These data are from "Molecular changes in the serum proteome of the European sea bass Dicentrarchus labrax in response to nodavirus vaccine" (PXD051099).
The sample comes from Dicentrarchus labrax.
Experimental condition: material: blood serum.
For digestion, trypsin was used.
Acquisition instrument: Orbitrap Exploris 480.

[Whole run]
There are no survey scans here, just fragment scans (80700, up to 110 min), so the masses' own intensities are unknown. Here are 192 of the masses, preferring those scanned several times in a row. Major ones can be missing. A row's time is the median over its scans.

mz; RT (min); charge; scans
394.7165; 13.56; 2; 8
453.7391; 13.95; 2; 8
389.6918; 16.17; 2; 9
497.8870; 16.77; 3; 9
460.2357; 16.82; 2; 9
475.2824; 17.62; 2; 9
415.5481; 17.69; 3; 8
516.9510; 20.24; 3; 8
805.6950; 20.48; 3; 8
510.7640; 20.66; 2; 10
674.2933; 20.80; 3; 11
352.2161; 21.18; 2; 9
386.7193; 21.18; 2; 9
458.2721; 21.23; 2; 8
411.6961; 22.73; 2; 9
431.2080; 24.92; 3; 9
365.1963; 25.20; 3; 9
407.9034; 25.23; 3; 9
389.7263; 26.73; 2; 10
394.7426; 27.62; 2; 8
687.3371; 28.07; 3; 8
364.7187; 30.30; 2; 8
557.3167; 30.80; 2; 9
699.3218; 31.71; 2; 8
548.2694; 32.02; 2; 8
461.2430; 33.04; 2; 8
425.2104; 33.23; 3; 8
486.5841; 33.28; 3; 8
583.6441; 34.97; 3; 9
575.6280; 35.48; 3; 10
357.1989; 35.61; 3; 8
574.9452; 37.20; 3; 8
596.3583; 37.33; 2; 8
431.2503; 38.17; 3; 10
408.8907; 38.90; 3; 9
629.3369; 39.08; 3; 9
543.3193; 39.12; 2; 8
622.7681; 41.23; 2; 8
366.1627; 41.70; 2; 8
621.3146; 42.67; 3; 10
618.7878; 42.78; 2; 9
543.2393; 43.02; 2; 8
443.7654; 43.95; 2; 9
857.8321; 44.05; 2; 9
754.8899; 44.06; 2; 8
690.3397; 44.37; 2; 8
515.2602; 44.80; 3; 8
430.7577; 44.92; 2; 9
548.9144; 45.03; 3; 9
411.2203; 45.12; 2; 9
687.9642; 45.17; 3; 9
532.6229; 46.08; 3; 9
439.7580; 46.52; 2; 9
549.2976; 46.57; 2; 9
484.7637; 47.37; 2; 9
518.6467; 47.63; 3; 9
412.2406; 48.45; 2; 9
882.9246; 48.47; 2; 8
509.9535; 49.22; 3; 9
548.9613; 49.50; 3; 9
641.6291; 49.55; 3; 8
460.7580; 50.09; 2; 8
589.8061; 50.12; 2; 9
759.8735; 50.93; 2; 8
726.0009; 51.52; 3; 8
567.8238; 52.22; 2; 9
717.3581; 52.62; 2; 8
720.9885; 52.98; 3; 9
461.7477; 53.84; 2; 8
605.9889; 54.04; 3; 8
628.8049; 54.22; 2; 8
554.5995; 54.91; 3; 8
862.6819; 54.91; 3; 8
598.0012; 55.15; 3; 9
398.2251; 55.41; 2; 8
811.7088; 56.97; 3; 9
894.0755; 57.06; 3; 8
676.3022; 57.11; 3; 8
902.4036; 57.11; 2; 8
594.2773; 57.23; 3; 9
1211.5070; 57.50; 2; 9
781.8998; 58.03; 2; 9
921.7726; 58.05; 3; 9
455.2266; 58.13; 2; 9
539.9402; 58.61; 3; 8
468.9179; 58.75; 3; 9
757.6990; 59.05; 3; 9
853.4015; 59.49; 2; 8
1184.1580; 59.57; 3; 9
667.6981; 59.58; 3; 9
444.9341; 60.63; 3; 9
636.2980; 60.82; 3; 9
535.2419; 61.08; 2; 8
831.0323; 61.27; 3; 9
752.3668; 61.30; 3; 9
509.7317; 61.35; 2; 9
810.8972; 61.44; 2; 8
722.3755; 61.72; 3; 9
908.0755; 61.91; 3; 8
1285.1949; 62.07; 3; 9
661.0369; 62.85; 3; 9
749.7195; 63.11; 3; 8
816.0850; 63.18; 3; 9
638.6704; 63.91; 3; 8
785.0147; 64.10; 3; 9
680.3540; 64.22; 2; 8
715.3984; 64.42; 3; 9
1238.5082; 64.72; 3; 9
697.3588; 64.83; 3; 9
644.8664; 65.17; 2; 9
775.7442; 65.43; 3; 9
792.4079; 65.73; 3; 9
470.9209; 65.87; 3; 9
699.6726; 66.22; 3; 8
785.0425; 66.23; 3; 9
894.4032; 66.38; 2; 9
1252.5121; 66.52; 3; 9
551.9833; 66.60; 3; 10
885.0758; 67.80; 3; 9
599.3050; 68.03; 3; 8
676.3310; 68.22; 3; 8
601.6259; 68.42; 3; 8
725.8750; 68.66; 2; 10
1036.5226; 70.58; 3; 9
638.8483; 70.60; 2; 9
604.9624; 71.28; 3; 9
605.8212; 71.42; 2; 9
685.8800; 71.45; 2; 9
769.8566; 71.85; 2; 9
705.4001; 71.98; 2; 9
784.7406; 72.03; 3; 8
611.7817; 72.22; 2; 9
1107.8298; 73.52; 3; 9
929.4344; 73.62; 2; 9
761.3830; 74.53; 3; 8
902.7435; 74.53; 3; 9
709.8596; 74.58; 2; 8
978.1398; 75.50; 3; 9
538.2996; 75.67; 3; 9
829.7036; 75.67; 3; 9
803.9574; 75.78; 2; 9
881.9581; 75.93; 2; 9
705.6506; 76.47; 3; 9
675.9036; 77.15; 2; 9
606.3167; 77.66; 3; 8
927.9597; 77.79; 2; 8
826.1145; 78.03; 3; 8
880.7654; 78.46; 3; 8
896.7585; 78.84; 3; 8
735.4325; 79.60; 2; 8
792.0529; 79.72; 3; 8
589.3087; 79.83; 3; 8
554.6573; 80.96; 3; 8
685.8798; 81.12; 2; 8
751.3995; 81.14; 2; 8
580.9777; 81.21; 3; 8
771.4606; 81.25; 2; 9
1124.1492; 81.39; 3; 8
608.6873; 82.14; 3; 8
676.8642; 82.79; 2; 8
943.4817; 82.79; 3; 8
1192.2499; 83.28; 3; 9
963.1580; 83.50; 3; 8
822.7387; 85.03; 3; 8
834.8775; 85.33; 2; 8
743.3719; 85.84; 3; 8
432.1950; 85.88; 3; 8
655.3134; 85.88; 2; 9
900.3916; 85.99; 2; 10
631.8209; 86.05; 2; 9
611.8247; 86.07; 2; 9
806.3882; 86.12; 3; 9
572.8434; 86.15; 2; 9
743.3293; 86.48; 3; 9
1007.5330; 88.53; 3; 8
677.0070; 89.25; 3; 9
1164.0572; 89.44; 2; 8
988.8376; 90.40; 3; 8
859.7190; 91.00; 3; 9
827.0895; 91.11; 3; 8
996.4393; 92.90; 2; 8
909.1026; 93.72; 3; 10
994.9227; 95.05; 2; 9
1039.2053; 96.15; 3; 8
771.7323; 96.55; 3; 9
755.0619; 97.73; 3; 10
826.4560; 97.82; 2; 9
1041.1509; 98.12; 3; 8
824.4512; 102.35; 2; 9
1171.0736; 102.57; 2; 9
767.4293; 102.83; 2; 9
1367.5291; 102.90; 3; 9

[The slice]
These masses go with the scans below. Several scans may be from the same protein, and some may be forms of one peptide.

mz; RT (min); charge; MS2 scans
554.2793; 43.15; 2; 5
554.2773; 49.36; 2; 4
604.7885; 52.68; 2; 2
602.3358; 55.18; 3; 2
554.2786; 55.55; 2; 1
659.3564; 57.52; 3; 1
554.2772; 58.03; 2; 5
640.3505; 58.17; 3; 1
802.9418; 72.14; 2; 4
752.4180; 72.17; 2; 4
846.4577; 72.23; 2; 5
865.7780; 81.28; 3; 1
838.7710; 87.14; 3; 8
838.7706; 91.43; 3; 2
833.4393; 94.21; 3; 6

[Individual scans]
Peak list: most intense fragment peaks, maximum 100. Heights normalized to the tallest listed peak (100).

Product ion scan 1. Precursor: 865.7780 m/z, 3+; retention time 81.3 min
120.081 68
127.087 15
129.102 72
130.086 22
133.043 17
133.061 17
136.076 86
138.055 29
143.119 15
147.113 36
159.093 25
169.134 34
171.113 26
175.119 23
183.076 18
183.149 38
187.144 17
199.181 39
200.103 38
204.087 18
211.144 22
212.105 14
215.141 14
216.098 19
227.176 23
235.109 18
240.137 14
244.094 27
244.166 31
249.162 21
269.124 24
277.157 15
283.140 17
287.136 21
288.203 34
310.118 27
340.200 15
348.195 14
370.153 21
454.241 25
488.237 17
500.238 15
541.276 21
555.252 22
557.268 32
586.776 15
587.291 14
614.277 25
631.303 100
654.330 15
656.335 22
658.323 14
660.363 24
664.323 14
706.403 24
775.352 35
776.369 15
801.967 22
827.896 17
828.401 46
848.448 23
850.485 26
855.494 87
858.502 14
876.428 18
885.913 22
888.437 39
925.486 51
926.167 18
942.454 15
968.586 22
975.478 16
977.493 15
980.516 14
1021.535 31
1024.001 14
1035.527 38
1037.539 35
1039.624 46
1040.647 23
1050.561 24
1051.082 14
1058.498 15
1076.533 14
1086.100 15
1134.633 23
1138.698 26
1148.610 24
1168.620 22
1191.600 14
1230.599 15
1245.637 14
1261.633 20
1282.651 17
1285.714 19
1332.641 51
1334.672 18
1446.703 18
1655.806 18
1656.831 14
Sequence: no peptide assigned

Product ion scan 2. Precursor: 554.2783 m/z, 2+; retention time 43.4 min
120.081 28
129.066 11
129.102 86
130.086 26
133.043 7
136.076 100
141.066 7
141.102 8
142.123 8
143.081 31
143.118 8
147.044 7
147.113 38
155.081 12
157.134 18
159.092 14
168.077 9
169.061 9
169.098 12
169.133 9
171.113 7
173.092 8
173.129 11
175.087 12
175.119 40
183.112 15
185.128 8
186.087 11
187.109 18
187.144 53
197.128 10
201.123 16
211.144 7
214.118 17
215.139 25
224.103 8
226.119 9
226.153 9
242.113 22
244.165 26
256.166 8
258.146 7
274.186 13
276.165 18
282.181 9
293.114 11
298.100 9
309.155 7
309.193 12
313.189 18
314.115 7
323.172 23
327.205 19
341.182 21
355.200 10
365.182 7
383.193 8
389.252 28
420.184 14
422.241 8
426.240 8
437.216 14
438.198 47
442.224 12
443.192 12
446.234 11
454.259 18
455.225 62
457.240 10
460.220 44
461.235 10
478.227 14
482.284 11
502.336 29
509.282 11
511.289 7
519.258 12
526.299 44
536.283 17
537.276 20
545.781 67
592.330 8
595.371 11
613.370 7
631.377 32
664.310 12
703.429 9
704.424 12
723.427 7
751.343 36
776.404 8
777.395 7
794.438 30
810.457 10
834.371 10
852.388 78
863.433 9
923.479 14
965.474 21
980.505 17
Sequence: AAITSWW(ox)EK
Conf.: 0.75
Could also be: something else 0.25
From: a variant or close relative of Ba1 globin, like (hbba1, A0A8C4DPK7), if the peptide is right
Peak assignments: y1-H2O (129.102), y1-NH3 (130.086), b2 (143.081), y1 (147.113), imm(W) (159.092), b3 (256.166), y2-H2O (258.146), b5-H2O (426.240), y3-H2O (460.220), y3 (478.227), y4 (664.310), y5 (751.343), y6-H2O (834.371), y6 (852.388), y7 (965.474)

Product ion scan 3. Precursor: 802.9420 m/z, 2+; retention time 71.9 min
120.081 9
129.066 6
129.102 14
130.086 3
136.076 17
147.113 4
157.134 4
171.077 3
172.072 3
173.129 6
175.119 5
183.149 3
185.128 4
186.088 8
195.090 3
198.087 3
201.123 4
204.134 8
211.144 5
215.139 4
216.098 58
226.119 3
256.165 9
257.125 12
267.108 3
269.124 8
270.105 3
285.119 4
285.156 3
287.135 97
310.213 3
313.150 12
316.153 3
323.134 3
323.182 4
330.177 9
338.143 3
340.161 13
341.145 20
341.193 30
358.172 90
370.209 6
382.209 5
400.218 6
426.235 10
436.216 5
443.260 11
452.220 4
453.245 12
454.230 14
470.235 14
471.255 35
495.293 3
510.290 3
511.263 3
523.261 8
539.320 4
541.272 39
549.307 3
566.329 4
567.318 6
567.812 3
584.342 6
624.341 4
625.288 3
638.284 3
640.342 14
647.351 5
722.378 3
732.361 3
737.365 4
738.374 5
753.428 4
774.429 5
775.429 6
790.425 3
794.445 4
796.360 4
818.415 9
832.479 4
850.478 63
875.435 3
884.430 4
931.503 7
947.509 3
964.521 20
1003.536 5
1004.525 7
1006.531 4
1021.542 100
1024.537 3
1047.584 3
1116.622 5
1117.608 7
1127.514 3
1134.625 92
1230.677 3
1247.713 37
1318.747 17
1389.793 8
Sequence: TNAAILGNPLVAEHGK
Conf.: 0.98
From: a variant or close relative of Ba1 globin, like (hbba1, A0A8C4DPK7)
Peak assignments: y1-H2O (129.102), y1-NH3 (130.086), y1 (147.113), int AI-CO (157.134), int GN (172.072), int PL-CO (183.149), int AI (185.128), int NA (186.088), b2-H2O (198.087), y2 (204.134), int PL (211.144), b2 (216.098), int AAI (256.165), int NAA (257.125), int EH (267.108), b3-H2O (269.124), b3-NH3 (270.105), int LGN (285.156), b3 (287.135), int PLV (310.213), y3-H2O (323.182), a4 (330.177), int AEH (338.143), b4-H2O (340.161), b4-NH3 (341.145), y3 (341.193), b4 (358.172), int NAAI (370.209), int LGNP (382.209), a5 (443.260), y4-H2O (452.220), b5-H2O (453.245), b5-NH3 (454.230), y4 (470.235), b5 (471.255), int PLVAE (510.290), y5-H2O (523.261), y5 (541.272), b6-H2O (566.329), b6-NH3 (567.318), y11²⁺ (567.812), b6 (584.342), b7-NH3 (624.341), y6 (640.342), int PLVAEH (647.351), b8-NH3 (738.374), y7 (753.428), y8 (850.478), y9 (964.521), y10-H2O (1003.536), y10 (1021.542), b11-NH3 (1047.584), y11-H2O (1116.622), y11-NH3 (1117.608), y11 (1134.625), y12-NH3 (1230.677), y12 (1247.713), y13 (1318.747), y14 (1389.793)

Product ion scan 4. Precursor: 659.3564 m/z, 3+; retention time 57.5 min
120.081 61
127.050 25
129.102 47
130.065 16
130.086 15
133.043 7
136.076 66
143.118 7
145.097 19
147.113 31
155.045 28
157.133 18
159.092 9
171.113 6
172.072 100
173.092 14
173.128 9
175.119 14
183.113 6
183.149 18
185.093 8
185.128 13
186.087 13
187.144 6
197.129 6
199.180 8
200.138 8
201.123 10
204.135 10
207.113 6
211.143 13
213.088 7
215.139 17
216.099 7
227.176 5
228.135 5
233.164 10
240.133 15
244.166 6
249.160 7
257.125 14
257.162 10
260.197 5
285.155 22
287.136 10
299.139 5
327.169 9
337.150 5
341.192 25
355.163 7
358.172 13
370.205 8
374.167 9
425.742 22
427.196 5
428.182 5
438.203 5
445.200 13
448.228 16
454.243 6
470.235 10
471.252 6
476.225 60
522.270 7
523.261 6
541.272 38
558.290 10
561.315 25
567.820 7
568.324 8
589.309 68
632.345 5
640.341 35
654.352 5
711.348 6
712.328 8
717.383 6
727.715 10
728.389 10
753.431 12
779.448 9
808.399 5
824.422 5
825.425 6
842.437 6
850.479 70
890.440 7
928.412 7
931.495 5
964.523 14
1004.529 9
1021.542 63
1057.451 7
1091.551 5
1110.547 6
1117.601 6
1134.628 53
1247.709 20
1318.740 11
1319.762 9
Relative to scan 3, the neutral mass is about 371.18 Da heavier. The peaks in common include scan 3's y7, y8, y9, y10, y11, y11²⁺, y12 and y13. Shifted by that mass: that scan's b5 to 842.437 (b9 here).
Sequence: GNLSTNAAILGNPLVAEHGK
Conf.: 0.99
From: a variant or close relative of Ba1 globin, like (hbba1, A0A8C4DPK7)
Peak assignments: y1-H2O (129.102), y1-NH3 (130.086), int LG-CO (143.118), y1 (147.113), b2-NH3 (155.045), int AI-CO (157.133), int LG (171.113), b2 (172.072), int LS-CO (173.128), int LS-H2O (183.113), int PL-CO (183.149), int AI (185.128), int NA (186.087), int IL-CO (199.180), int NL-CO (200.138), int LS (201.123), y2 (204.135), int PL (211.143), int TN (216.099), int IL (227.176), int NL (228.135), int NAA (257.125), a3 (257.162), b3 (285.155), int TNA (287.136), y3 (341.192), b4-NH3 (355.163), int TNAA (358.172), int STNA (374.167), y8²⁺ (425.742), y4 (470.235), y5-H2O (523.261), y5 (541.272), y11²⁺ (567.820), y11²⁺ 13C (568.324), y6 (640.341), b8-H2O (711.348), b8-NH3 (712.328), y7 (753.431), b9-H2O (824.422), b9 (842.437), y8 (850.479), y9 (964.523), y10 (1021.542), y11-NH3 (1117.601), y11 (1134.628), y12 (1247.709), y13 (1318.740)

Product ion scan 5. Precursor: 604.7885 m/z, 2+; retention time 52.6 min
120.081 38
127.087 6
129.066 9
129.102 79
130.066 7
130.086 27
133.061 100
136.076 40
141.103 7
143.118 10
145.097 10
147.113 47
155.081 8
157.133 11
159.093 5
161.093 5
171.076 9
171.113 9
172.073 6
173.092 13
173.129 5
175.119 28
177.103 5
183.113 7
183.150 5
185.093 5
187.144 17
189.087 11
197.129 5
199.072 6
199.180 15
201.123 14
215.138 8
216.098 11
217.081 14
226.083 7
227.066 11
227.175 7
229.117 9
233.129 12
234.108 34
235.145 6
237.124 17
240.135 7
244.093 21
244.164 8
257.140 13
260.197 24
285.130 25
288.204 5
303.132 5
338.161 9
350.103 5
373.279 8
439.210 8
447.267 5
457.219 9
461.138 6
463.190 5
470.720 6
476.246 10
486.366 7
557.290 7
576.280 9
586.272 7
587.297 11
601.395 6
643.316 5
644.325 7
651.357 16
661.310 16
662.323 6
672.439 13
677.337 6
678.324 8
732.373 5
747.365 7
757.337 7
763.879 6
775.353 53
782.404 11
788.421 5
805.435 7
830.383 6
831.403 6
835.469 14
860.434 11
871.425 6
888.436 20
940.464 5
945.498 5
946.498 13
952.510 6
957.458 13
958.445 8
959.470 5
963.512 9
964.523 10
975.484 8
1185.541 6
Sequence: HFATFGNLSTN
Conf.: 0.99
From: a variant or close relative of Ba1 globin, like (hbba1, A0A8C4DPK7)
Peak assignments: imm(F) (120.081), y1 (133.061), y2-H2O (216.098), y2-NH3 (217.081), y2 (234.108), a2 (257.140), y3-H2O (303.132), b3-H2O (338.161), b4-H2O (439.210), b4 (457.219), b5-H2O (586.272), b6 (661.310), b7-H2O (757.337), b7 (775.353), b8 (888.436), b9-H2O (957.458), b9-NH3 (958.445)

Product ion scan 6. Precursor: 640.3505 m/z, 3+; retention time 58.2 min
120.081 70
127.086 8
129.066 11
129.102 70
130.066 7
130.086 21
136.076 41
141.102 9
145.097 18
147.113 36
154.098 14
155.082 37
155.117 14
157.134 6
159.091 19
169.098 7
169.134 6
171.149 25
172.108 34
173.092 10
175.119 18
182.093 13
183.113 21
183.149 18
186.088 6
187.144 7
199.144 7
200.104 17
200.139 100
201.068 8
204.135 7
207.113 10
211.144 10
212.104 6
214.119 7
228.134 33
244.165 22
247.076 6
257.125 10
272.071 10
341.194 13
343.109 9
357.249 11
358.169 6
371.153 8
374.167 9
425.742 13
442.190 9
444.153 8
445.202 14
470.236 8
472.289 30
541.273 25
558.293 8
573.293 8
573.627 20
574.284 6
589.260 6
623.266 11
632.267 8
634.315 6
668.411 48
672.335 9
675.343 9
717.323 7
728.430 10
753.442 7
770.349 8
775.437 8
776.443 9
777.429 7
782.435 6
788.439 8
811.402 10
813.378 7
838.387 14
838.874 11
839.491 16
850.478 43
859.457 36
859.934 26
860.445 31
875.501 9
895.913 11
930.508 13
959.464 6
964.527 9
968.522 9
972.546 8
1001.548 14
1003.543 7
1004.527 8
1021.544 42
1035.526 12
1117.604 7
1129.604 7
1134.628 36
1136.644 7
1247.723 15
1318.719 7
Against scan 4, the neutral mass is about 57.02 Da lighter. Shared peaks include that scan's y4, y5, y8, y8²⁺, y9, y10, y11 and y12. Moved by the same mass: scan 4's b3 to 228.134 (b2 here).
Sequence: NLSTNAAILGNPLVAEHGK
Conf.: 0.99
From: a variant or close relative of Ba1 globin, like (hbba1, A0A8C4DPK7)
Peak assignments: y1-H2O (129.102), y1-NH3 (130.086), y1 (147.113), a2 (200.139), y2 (204.135), b2 (228.134), int NAA (257.125), y3 (341.194), int STNA (374.167), y8²⁺ (425.742), y4 (470.236), y5 (541.273), b7 (672.335), y8 (850.478), y9 (964.527), y10 (1021.544), y11-NH3 (1117.604), y11 (1134.628), y12 (1247.723)

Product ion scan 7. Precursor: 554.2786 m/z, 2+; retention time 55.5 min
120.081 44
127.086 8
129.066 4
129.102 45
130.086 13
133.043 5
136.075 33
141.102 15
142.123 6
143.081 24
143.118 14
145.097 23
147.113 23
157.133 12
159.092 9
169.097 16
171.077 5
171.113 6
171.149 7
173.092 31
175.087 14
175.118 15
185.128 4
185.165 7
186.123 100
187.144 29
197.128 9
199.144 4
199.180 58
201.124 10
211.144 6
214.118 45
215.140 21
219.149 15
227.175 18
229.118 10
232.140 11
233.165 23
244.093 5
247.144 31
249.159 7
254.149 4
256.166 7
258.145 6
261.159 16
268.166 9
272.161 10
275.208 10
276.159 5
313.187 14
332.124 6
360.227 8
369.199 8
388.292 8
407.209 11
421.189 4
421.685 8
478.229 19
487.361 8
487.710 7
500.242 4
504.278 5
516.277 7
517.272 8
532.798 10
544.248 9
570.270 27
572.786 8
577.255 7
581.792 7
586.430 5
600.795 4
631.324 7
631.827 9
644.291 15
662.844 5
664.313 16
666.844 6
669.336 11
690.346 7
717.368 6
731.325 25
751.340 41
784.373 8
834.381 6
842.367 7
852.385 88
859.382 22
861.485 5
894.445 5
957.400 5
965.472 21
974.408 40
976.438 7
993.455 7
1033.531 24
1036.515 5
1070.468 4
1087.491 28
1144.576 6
Sequence: AAITSWW(ox)EK
Conf.: 0.75
Could also be: something else 0.25
From: a variant or close relative of Ba1 globin, like (hbba1, A0A8C4DPK7), if the peptide is right
Peak assignments: y1-H2O (129.102), y1-NH3 (130.086), b2 (143.081), y1 (147.113), imm(W) (159.092), b3 (256.166), y2-H2O (258.145), y2 (276.159), y3 (478.229), y4 (664.313), y5 (751.340), y6-H2O (834.381), y6 (852.385), y7 (965.472), y8 (1036.515)

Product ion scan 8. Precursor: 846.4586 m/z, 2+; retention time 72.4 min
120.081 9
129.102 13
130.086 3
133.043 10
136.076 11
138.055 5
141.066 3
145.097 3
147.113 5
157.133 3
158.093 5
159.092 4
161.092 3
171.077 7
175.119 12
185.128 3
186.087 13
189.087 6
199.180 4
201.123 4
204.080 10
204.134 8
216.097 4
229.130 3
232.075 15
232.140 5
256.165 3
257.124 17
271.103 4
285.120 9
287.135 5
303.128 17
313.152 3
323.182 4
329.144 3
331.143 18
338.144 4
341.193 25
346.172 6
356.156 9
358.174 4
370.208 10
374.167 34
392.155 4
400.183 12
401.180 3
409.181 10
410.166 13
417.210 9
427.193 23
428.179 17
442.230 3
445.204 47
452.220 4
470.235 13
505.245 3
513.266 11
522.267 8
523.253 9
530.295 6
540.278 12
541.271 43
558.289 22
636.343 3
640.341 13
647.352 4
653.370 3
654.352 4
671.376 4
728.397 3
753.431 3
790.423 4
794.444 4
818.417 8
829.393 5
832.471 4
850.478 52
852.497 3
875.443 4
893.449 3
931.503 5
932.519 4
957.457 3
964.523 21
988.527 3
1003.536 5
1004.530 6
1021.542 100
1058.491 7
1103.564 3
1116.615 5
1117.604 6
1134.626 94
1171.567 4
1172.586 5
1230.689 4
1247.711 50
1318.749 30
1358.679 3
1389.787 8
Relative to scan 3, this peptide measures about 87.03 Da heavier. Recurring here: that scan's y7, y8, y9, y10, y11, y12, y13 and y14. Shifted by that mass: scan 3's b2 to 303.128 (b3 here), b3 to 374.167 (b4 here), b4 to 445.204 (b5 here), b5 to 558.289 (b6 here), b6 to 671.376 (b7 here).
Sequence: STNAAILGNPLVAEHGK
Conf.: 0.99
From: a variant or close relative of Ba1 globin, like (hbba1, A0A8C4DPK7)
Peak assignments: y1-H2O (129.102), y1-NH3 (130.086), y1 (147.113), int AI-CO (157.133), int NA-CO (158.093), a2 (161.092), b2-H2O (171.077), int AI (185.128), int NA (186.087), b2 (189.087), y2 (204.134), int TN (216.097), int AAI (256.165), int NAA (257.124), b3-H2O (285.120), int TNA (287.135), b3 (303.128), y3-H2O (323.182), int AEH (338.144), y3 (341.193), a4 (346.172), b4-H2O (356.156), int TNAA (358.174), int NAAI (370.208), b4 (374.167), a5 (417.210), b5-H2O (427.193), b5-NH3 (428.179), b5 (445.204), y4-H2O (452.220), y4 (470.235), a6 (530.295), b6-H2O (540.278), y5 (541.271), b6 (558.289), y6 (640.341), int PLVAEH (647.352), b7-NH3 (654.352), b7 (671.376), b8 (728.397), y7 (753.431), y8-H2O (832.471), y8 (850.478), y9 (964.523), y10-H2O (1003.536), y10-H2O 13C (1004.530), y10 (1021.542), y11-H2O (1116.615), y11-NH3 (1117.604), y11 (1134.626), y12-NH3 (1230.689), y12 (1247.711), y13 (1318.749), y14 (1389.787)

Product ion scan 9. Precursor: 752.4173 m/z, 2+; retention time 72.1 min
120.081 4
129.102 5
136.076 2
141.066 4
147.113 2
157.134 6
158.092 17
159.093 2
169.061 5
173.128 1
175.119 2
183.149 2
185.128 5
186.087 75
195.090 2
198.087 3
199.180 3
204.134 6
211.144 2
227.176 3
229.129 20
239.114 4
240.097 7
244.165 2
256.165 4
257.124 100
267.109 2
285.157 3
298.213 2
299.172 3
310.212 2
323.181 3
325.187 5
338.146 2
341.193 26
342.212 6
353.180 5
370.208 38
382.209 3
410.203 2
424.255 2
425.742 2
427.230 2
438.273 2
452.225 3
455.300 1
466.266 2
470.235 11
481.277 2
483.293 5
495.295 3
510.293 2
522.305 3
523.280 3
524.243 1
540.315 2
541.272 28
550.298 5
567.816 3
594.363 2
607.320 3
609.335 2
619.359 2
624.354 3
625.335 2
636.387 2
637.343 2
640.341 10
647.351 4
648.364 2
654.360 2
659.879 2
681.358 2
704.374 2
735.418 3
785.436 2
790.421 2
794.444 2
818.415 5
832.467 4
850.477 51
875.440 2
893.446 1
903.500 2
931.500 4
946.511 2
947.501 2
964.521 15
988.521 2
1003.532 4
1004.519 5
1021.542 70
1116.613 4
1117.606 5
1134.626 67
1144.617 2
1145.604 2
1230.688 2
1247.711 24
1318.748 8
Compared with scan 3, the neutral mass is about 101.05 Da lighter. Recurring here: that scan's y6, y8, y9, y10, y11, y11²⁺, y12 and y13. Shifted by that mass: scan 3's b3 to 186.087 (b2 here), b4 to 257.124 (b3 here), b5 to 370.208 (b4 here), b6 to 483.293 (b5 here).
Sequence: NAAILGNPLVAEHGK
Conf.: 0.99
From: a variant or close relative of Ba1 globin, like (hbba1, A0A8C4DPK7)
Peak assignments: y1-H2O (129.102), y1 (147.113), int AI-CO (157.134), a2 (158.092), b2-NH3 (169.061), int PL-CO (183.149), int AI (185.128), b2 (186.087), int IL-CO (199.180), y2 (204.134), int PL (211.144), int IL (227.176), a3 (229.129), b3-H2O (239.114), b3-NH3 (240.097), int AAI (256.165), b3 (257.124), int EH (267.109), int LGN (285.157), int AIL (298.213), int PLV (310.212), y3-H2O (323.181), int NPL (325.187), int AEH (338.146), y3 (341.193), a4 (342.212), b4-NH3 (353.180), b4 (370.208), int LGNP (382.209), int NPLV (424.255), y8²⁺ (425.742), y4-H2O (452.225), a5 (455.300), b5-NH3 (466.266), y4 (470.235), b5 (483.293), int PLVAE (510.293), b6-H2O (522.305), y5-NH3 (524.243), b6 (540.315), y5 (541.272), y11²⁺ (567.816), y12²⁺ (624.354), y6 (640.341), int PLVAEH (647.351), b7 (654.360), y13²⁺ (659.879), y7-H2O (735.418), y8-H2O (832.467), y8 (850.477), y9-H2O (946.511), y9-NH3 (947.501), y9 (964.521), y10-H2O (1003.532), y10-NH3 (1004.519), y10 (1021.542), y11-H2O (1116.613), y11-NH3 (1117.606), y11 (1134.626), y12-NH3 (1230.688), y12 (1247.711), y13 (1318.748)

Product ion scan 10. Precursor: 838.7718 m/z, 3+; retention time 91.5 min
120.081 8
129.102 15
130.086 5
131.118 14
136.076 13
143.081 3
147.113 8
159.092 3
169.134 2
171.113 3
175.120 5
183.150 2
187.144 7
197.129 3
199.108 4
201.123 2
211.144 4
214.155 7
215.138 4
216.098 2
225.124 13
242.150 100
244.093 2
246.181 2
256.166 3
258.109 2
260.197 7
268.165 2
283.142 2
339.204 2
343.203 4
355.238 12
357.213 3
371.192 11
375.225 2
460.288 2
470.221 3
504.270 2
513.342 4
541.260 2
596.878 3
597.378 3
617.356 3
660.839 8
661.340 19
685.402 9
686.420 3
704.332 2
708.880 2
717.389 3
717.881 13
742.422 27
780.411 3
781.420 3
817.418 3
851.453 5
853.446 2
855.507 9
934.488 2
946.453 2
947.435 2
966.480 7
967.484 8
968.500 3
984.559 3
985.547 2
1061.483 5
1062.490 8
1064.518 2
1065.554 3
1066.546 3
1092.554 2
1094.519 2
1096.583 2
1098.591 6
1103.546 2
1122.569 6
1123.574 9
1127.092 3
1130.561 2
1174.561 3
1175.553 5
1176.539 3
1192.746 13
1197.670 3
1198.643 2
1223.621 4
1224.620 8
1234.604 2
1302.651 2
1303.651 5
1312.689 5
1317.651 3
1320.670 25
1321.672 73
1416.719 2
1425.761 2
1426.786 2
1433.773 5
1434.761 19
Sequence: AAITSW(ox)WEKIDVNEIGPQALTR
Conf.: 0.20
Could also be: AAITSWW(ox)EKIDVNEIGPQALTR 0.20; something else 0.60
From: a variant or close relative of Ba1 globin, like (hbba1, A0A8C4DPK7), if the peptide is right
Peak assignments, assuming the first: b2 (143.081), imm(W) (159.092), y1 (175.120), b3 (256.166), b4-H2O (339.204), y6²⁺ (343.203), b4 (357.213), y4 (460.288), y6 (685.402), y7 (742.422), y8 (855.507), y9 (984.559), y10 (1098.591), y11 (1197.670), y12 (1312.689), b11 (1317.651), b12 (1416.719), y13 (1425.761)

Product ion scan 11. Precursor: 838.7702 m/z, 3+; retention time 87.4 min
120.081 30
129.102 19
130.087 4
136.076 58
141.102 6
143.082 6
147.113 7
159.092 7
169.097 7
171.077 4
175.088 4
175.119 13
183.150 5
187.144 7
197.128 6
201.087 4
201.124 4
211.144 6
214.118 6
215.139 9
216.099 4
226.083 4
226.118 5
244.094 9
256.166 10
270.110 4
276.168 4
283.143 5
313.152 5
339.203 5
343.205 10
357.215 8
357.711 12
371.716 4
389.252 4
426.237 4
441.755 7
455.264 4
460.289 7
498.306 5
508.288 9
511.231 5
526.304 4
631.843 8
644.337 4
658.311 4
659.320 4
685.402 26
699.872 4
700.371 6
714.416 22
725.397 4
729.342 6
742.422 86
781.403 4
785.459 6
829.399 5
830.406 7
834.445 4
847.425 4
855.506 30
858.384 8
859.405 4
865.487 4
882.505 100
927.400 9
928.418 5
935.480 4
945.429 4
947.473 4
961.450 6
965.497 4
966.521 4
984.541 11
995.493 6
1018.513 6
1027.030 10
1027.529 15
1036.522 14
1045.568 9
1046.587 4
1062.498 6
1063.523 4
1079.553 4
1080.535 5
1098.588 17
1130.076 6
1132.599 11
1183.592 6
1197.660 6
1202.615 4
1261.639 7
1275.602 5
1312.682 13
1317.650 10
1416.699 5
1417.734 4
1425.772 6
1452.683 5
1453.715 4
Sequence: AAITSWW(ox)EKIDVNEIGPQALTR
Conf.: 0.35
Could also be: AAITSW(ox)WEKIDVNEIGPQALTR 0.35; something else 0.30
From: a variant or close relative of Ba1 globin, like (hbba1, A0A8C4DPK7), if the peptide is right
Peak assignments, assuming the first: b2 (143.082), imm(W) (159.092), y1 (175.119), b3 (256.166), y2 (276.168), int GPQ (283.143), b4-H2O (339.203), y6²⁺ (343.205), b4 (357.215), y7²⁺ (371.716), y3 (389.252), b5-H2O (426.237), y4 (460.289), y6 (685.402), y7-NH3 (725.397), y7 (742.422), b14²⁺ (830.406), y8 (855.506), b8 (961.450), y9 (984.541), y17-H2O²⁺ (1027.030), y17-NH3²⁺ (1027.529), b19²⁺ (1063.523), y18²⁺ (1079.553), y10 (1098.588), y19²⁺ (1130.076), y11 (1197.660), b10 (1202.615), y12 (1312.682), b11 (1317.650), y13 (1425.772)

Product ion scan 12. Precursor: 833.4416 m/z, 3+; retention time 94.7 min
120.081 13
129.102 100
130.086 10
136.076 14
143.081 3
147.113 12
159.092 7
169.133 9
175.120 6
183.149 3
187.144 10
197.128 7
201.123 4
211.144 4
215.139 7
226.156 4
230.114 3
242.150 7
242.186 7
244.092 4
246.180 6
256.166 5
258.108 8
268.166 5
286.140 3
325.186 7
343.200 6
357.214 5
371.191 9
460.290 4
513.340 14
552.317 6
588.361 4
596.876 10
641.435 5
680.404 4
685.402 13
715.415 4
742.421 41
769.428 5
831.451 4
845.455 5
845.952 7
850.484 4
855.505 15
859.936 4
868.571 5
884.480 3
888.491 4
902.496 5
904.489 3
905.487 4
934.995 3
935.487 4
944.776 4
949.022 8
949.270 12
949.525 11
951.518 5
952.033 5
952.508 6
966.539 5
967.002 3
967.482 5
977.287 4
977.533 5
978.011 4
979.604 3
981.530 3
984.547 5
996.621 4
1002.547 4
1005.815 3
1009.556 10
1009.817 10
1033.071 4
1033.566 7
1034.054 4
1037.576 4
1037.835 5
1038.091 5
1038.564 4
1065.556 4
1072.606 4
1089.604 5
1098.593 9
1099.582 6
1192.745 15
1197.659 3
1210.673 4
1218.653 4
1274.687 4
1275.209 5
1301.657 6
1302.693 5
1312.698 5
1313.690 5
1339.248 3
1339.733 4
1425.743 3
Sequence: AAITSWWEKIDVNEIGPQALTR
Conf.: 0.99
From: a variant or close relative of Ba1 globin, like (hbba1, A0A8C4DPK7)
Peak assignments: b2 (143.081), imm(W) (159.092), y1 (175.120), b3 (256.166), int IGP (268.166), y6²⁺ (343.200), b4 (357.214), y4 (460.290), y6 (685.402), y7 (742.421), y8 (855.505), y16²⁺ (934.995), y9-H2O (966.539), y9 (984.547), y10 (1098.593), y11 (1197.659), b11 (1301.657), y12 (1312.698)

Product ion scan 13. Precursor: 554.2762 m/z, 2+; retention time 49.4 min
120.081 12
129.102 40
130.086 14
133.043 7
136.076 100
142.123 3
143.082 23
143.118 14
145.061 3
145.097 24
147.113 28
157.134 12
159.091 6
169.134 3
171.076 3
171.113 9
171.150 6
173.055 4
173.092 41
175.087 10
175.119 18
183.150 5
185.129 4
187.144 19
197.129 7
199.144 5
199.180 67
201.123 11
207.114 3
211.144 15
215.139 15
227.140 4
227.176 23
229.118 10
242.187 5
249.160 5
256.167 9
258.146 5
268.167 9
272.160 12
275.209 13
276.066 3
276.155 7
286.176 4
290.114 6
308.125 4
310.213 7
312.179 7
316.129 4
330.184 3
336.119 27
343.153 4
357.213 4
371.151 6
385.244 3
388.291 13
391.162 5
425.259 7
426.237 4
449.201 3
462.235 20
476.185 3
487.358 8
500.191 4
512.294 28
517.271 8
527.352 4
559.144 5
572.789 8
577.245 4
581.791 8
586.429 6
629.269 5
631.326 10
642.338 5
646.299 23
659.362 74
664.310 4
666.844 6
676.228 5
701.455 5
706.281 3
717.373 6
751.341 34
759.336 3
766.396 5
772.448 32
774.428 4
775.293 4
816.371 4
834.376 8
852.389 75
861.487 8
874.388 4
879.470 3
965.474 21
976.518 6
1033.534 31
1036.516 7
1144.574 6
Relative to scan 12, the neutral mass is about 1390.77 Da lighter. Shared peaks include scan 12's b2, b3 and b4.
Sequence: AAITSW(ox)WEK
Conf.: 0.75
Could also be: something else 0.25
From: a variant or close relative of Ba1 globin, like (hbba1, A0A8C4DPK7), if the peptide is right
Peak assignments: y1-H2O (129.102), y1-NH3 (130.086), b2 (143.082), y1 (147.113), imm(W) (159.091), b3 (256.167), y2-H2O (258.146), int AIT-H2O (268.167), y2 (276.155), int AIT (286.176), b4 (357.213), int TSW(ox) (391.162), b5-H2O (426.237), y3 (462.235), int TSW(ox)W (577.245), y4-H2O (646.299), y4 (664.310), y5 (751.341), y6-H2O (834.376), y6 (852.389), y7 (965.474), y8 (1036.516)

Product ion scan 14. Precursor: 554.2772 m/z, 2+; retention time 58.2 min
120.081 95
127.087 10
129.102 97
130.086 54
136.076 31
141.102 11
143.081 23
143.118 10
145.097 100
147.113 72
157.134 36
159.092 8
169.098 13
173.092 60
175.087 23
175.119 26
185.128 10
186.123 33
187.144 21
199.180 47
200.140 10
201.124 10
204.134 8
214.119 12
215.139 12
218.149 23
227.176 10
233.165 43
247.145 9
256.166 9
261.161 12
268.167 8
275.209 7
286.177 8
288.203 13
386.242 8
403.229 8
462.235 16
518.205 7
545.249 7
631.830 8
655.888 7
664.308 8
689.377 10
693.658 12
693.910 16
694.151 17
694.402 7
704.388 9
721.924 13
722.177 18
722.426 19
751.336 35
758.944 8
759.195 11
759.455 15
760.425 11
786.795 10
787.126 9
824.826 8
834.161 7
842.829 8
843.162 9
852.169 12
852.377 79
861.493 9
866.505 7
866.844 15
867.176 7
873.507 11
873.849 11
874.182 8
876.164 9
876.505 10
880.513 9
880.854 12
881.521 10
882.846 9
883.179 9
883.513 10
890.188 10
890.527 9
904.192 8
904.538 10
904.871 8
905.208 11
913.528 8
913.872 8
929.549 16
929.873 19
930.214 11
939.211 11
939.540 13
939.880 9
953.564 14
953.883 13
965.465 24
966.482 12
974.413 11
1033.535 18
Sequence: AAITSW(ox)WEK
Conf.: 0.75
Could also be: something else 0.25
From: a variant or close relative of Ba1 globin, like (hbba1, A0A8C4DPK7), if the peptide is right
Peak assignments: y1-H2O (129.102), y1-NH3 (130.086), b2 (143.081), y1 (147.113), imm(W) (159.092), b3 (256.166), y3 (462.235), y4 (664.308), y5 (751.336), y6 (852.377), y7 (965.465)

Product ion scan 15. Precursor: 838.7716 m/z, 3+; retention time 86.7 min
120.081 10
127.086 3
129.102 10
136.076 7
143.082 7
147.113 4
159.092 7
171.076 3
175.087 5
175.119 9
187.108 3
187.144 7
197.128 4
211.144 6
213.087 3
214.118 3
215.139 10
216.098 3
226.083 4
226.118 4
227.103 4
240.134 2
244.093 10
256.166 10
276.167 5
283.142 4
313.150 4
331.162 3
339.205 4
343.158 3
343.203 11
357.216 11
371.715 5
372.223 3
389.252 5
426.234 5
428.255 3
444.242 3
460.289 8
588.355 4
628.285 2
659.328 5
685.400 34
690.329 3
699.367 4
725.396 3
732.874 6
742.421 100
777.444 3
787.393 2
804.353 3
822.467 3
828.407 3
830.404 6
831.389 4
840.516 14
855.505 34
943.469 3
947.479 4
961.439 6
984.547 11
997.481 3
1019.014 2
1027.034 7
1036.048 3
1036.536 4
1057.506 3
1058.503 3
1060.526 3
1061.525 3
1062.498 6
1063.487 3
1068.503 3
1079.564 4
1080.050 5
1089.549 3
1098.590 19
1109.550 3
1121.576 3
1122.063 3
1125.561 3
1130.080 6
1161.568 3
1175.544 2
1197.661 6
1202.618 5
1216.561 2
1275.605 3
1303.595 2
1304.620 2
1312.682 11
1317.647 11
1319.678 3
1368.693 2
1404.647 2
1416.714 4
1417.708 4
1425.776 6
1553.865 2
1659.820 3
Sequence: AAITSWW(ox)EKIDVNEIGPQALTR
Conf.: 0.35
Could also be: AAITSW(ox)WEKIDVNEIGPQALTR 0.35; something else 0.30
From: a variant or close relative of Ba1 globin, like (hbba1, A0A8C4DPK7), if the peptide is right
Peak assignments, assuming the first: b2 (143.082), imm(W) (159.092), y1 (175.119), int IT-CO (187.144), int IT-H2O (197.128), int VN (214.118), int IT (215.139), int NE-CO (216.098), int NE-H2O (226.083), int PQ (226.118), int NE (244.093), b3 (256.166), y2 (276.167), int GPQ (283.142), b4-H2O (339.205), y6²⁺ (343.203), b4 (357.216), y7²⁺ (371.715), y3-NH3 (372.223), y3 (389.252), b5-H2O (426.234), y8²⁺ (428.255), b5 (444.242), y4 (460.289), b11²⁺ (659.328), y6 (685.400), y7-NH3 (725.396), y7 (742.421), y14²⁺ (777.444), b14²⁺ (830.404), y8 (855.505), b8 (961.439), y9 (984.547), b18-H2O²⁺ (1019.014), y17-H2O²⁺ (1027.034), y10 (1098.590), y19²⁺ (1130.080), y11 (1197.661), b10 (1202.618), y12 (1312.682), b11 (1317.647), b12 (1416.714), b12 13C (1417.708), y13 (1425.776), y14 (1553.865)

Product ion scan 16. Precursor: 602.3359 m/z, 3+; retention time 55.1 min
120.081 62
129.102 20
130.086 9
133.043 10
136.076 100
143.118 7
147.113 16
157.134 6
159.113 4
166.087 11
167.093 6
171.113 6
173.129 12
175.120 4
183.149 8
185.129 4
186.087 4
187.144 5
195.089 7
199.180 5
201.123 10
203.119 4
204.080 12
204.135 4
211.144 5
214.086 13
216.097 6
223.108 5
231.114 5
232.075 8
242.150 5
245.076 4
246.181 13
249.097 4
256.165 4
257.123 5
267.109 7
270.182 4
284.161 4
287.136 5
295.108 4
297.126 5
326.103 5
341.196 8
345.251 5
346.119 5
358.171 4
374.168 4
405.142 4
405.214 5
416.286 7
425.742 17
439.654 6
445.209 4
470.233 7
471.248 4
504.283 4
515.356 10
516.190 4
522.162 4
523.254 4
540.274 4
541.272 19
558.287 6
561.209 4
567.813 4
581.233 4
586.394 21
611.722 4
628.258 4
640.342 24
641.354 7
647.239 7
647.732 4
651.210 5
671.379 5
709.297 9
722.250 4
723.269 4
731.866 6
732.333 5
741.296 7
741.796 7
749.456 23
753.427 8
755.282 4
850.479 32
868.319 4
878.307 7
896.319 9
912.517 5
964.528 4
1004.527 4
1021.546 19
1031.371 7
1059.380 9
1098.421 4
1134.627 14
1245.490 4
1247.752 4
Relative to scan 8, this peptide measures about 113.08 Da heavier. Shared peaks include that scan's y4, y5, y6, y7, y8, y9, y10 and y11. Shifted by that mass: scan 8's b5 to 558.287 (b6 here), b6 to 671.379 (b7 here).
Sequence: LSTNAAILGNPLVAEHGK
Conf.: 0.99
From: a variant or close relative of Ba1 globin, like (hbba1, A0A8C4DPK7)
Peak assignments: y1-H2O (129.102), y1-NH3 (130.086), y1 (147.113), a2 (173.129), b2 (201.123), y2 (204.135), int AAI (256.165), int NAA (257.123), b3-H2O (284.161), int TNA (287.136), y3 (341.196), int TNAA (358.171), int STNA (374.168), y8²⁺ (425.742), y4 (470.233), b6-H2O (540.274), y5 (541.272), b6 (558.287), y11²⁺ (567.813), y6 (640.342), b7 (671.379), y7 (753.427), y8 (850.479), y9 (964.528), y10-NH3 (1004.527), y10 (1021.546), y11 (1134.627)

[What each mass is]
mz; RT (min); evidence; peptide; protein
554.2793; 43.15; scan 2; AAITSWW(ox)EK (uncertain); a variant or close relative of hbba1, if the peptide is right
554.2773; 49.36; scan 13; AAITSW(ox)WEK (uncertain); a variant or close relative of hbba1, if the peptide is right
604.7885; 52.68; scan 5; HFATFGNLSTN; a variant or close relative of hbba1
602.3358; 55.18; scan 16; LSTNAAILGNPLVAEHGK; a variant or close relative of hbba1
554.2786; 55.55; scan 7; AAITSWW(ox)EK (uncertain); a variant or close relative of hbba1, if the peptide is right
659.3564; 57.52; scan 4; GNLSTNAAILGNPLVAEHGK; a variant or close relative of hbba1
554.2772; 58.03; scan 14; AAITSW(ox)WEK (uncertain); a variant or close relative of hbba1, if the peptide is right
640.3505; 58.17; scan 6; NLSTNAAILGNPLVAEHGK; a variant or close relative of hbba1
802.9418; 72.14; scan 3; TNAAILGNPLVAEHGK; a variant or close relative of hbba1
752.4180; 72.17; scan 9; NAAILGNPLVAEHGK; a variant or close relative of hbba1
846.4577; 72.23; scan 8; STNAAILGNPLVAEHGK; a variant or close relative of hbba1
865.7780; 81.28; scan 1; unknown; -
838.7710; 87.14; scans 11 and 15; AAITSWW(ox)EKIDVNEIGPQALTR (only a guess); a variant or close relative of hbba1, if the peptide is right
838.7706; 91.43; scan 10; AAITSW(ox)WEKIDVNEIGPQALTR (only a guess); a variant or close relative of hbba1, if the peptide is right
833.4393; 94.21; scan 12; AAITSWWEKIDVNEIGPQALTR; a variant or close relative of hbba1

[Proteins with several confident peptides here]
- Scans 3, 4, 5, 6, 8, 9, 12 and 16: 8 peptides of Ba1 globin, like (hbba1, A0A8C4DPK7) or of its close relatives. Scans 2, 7, 10, 11, 13, 14 and 15 may belong here too.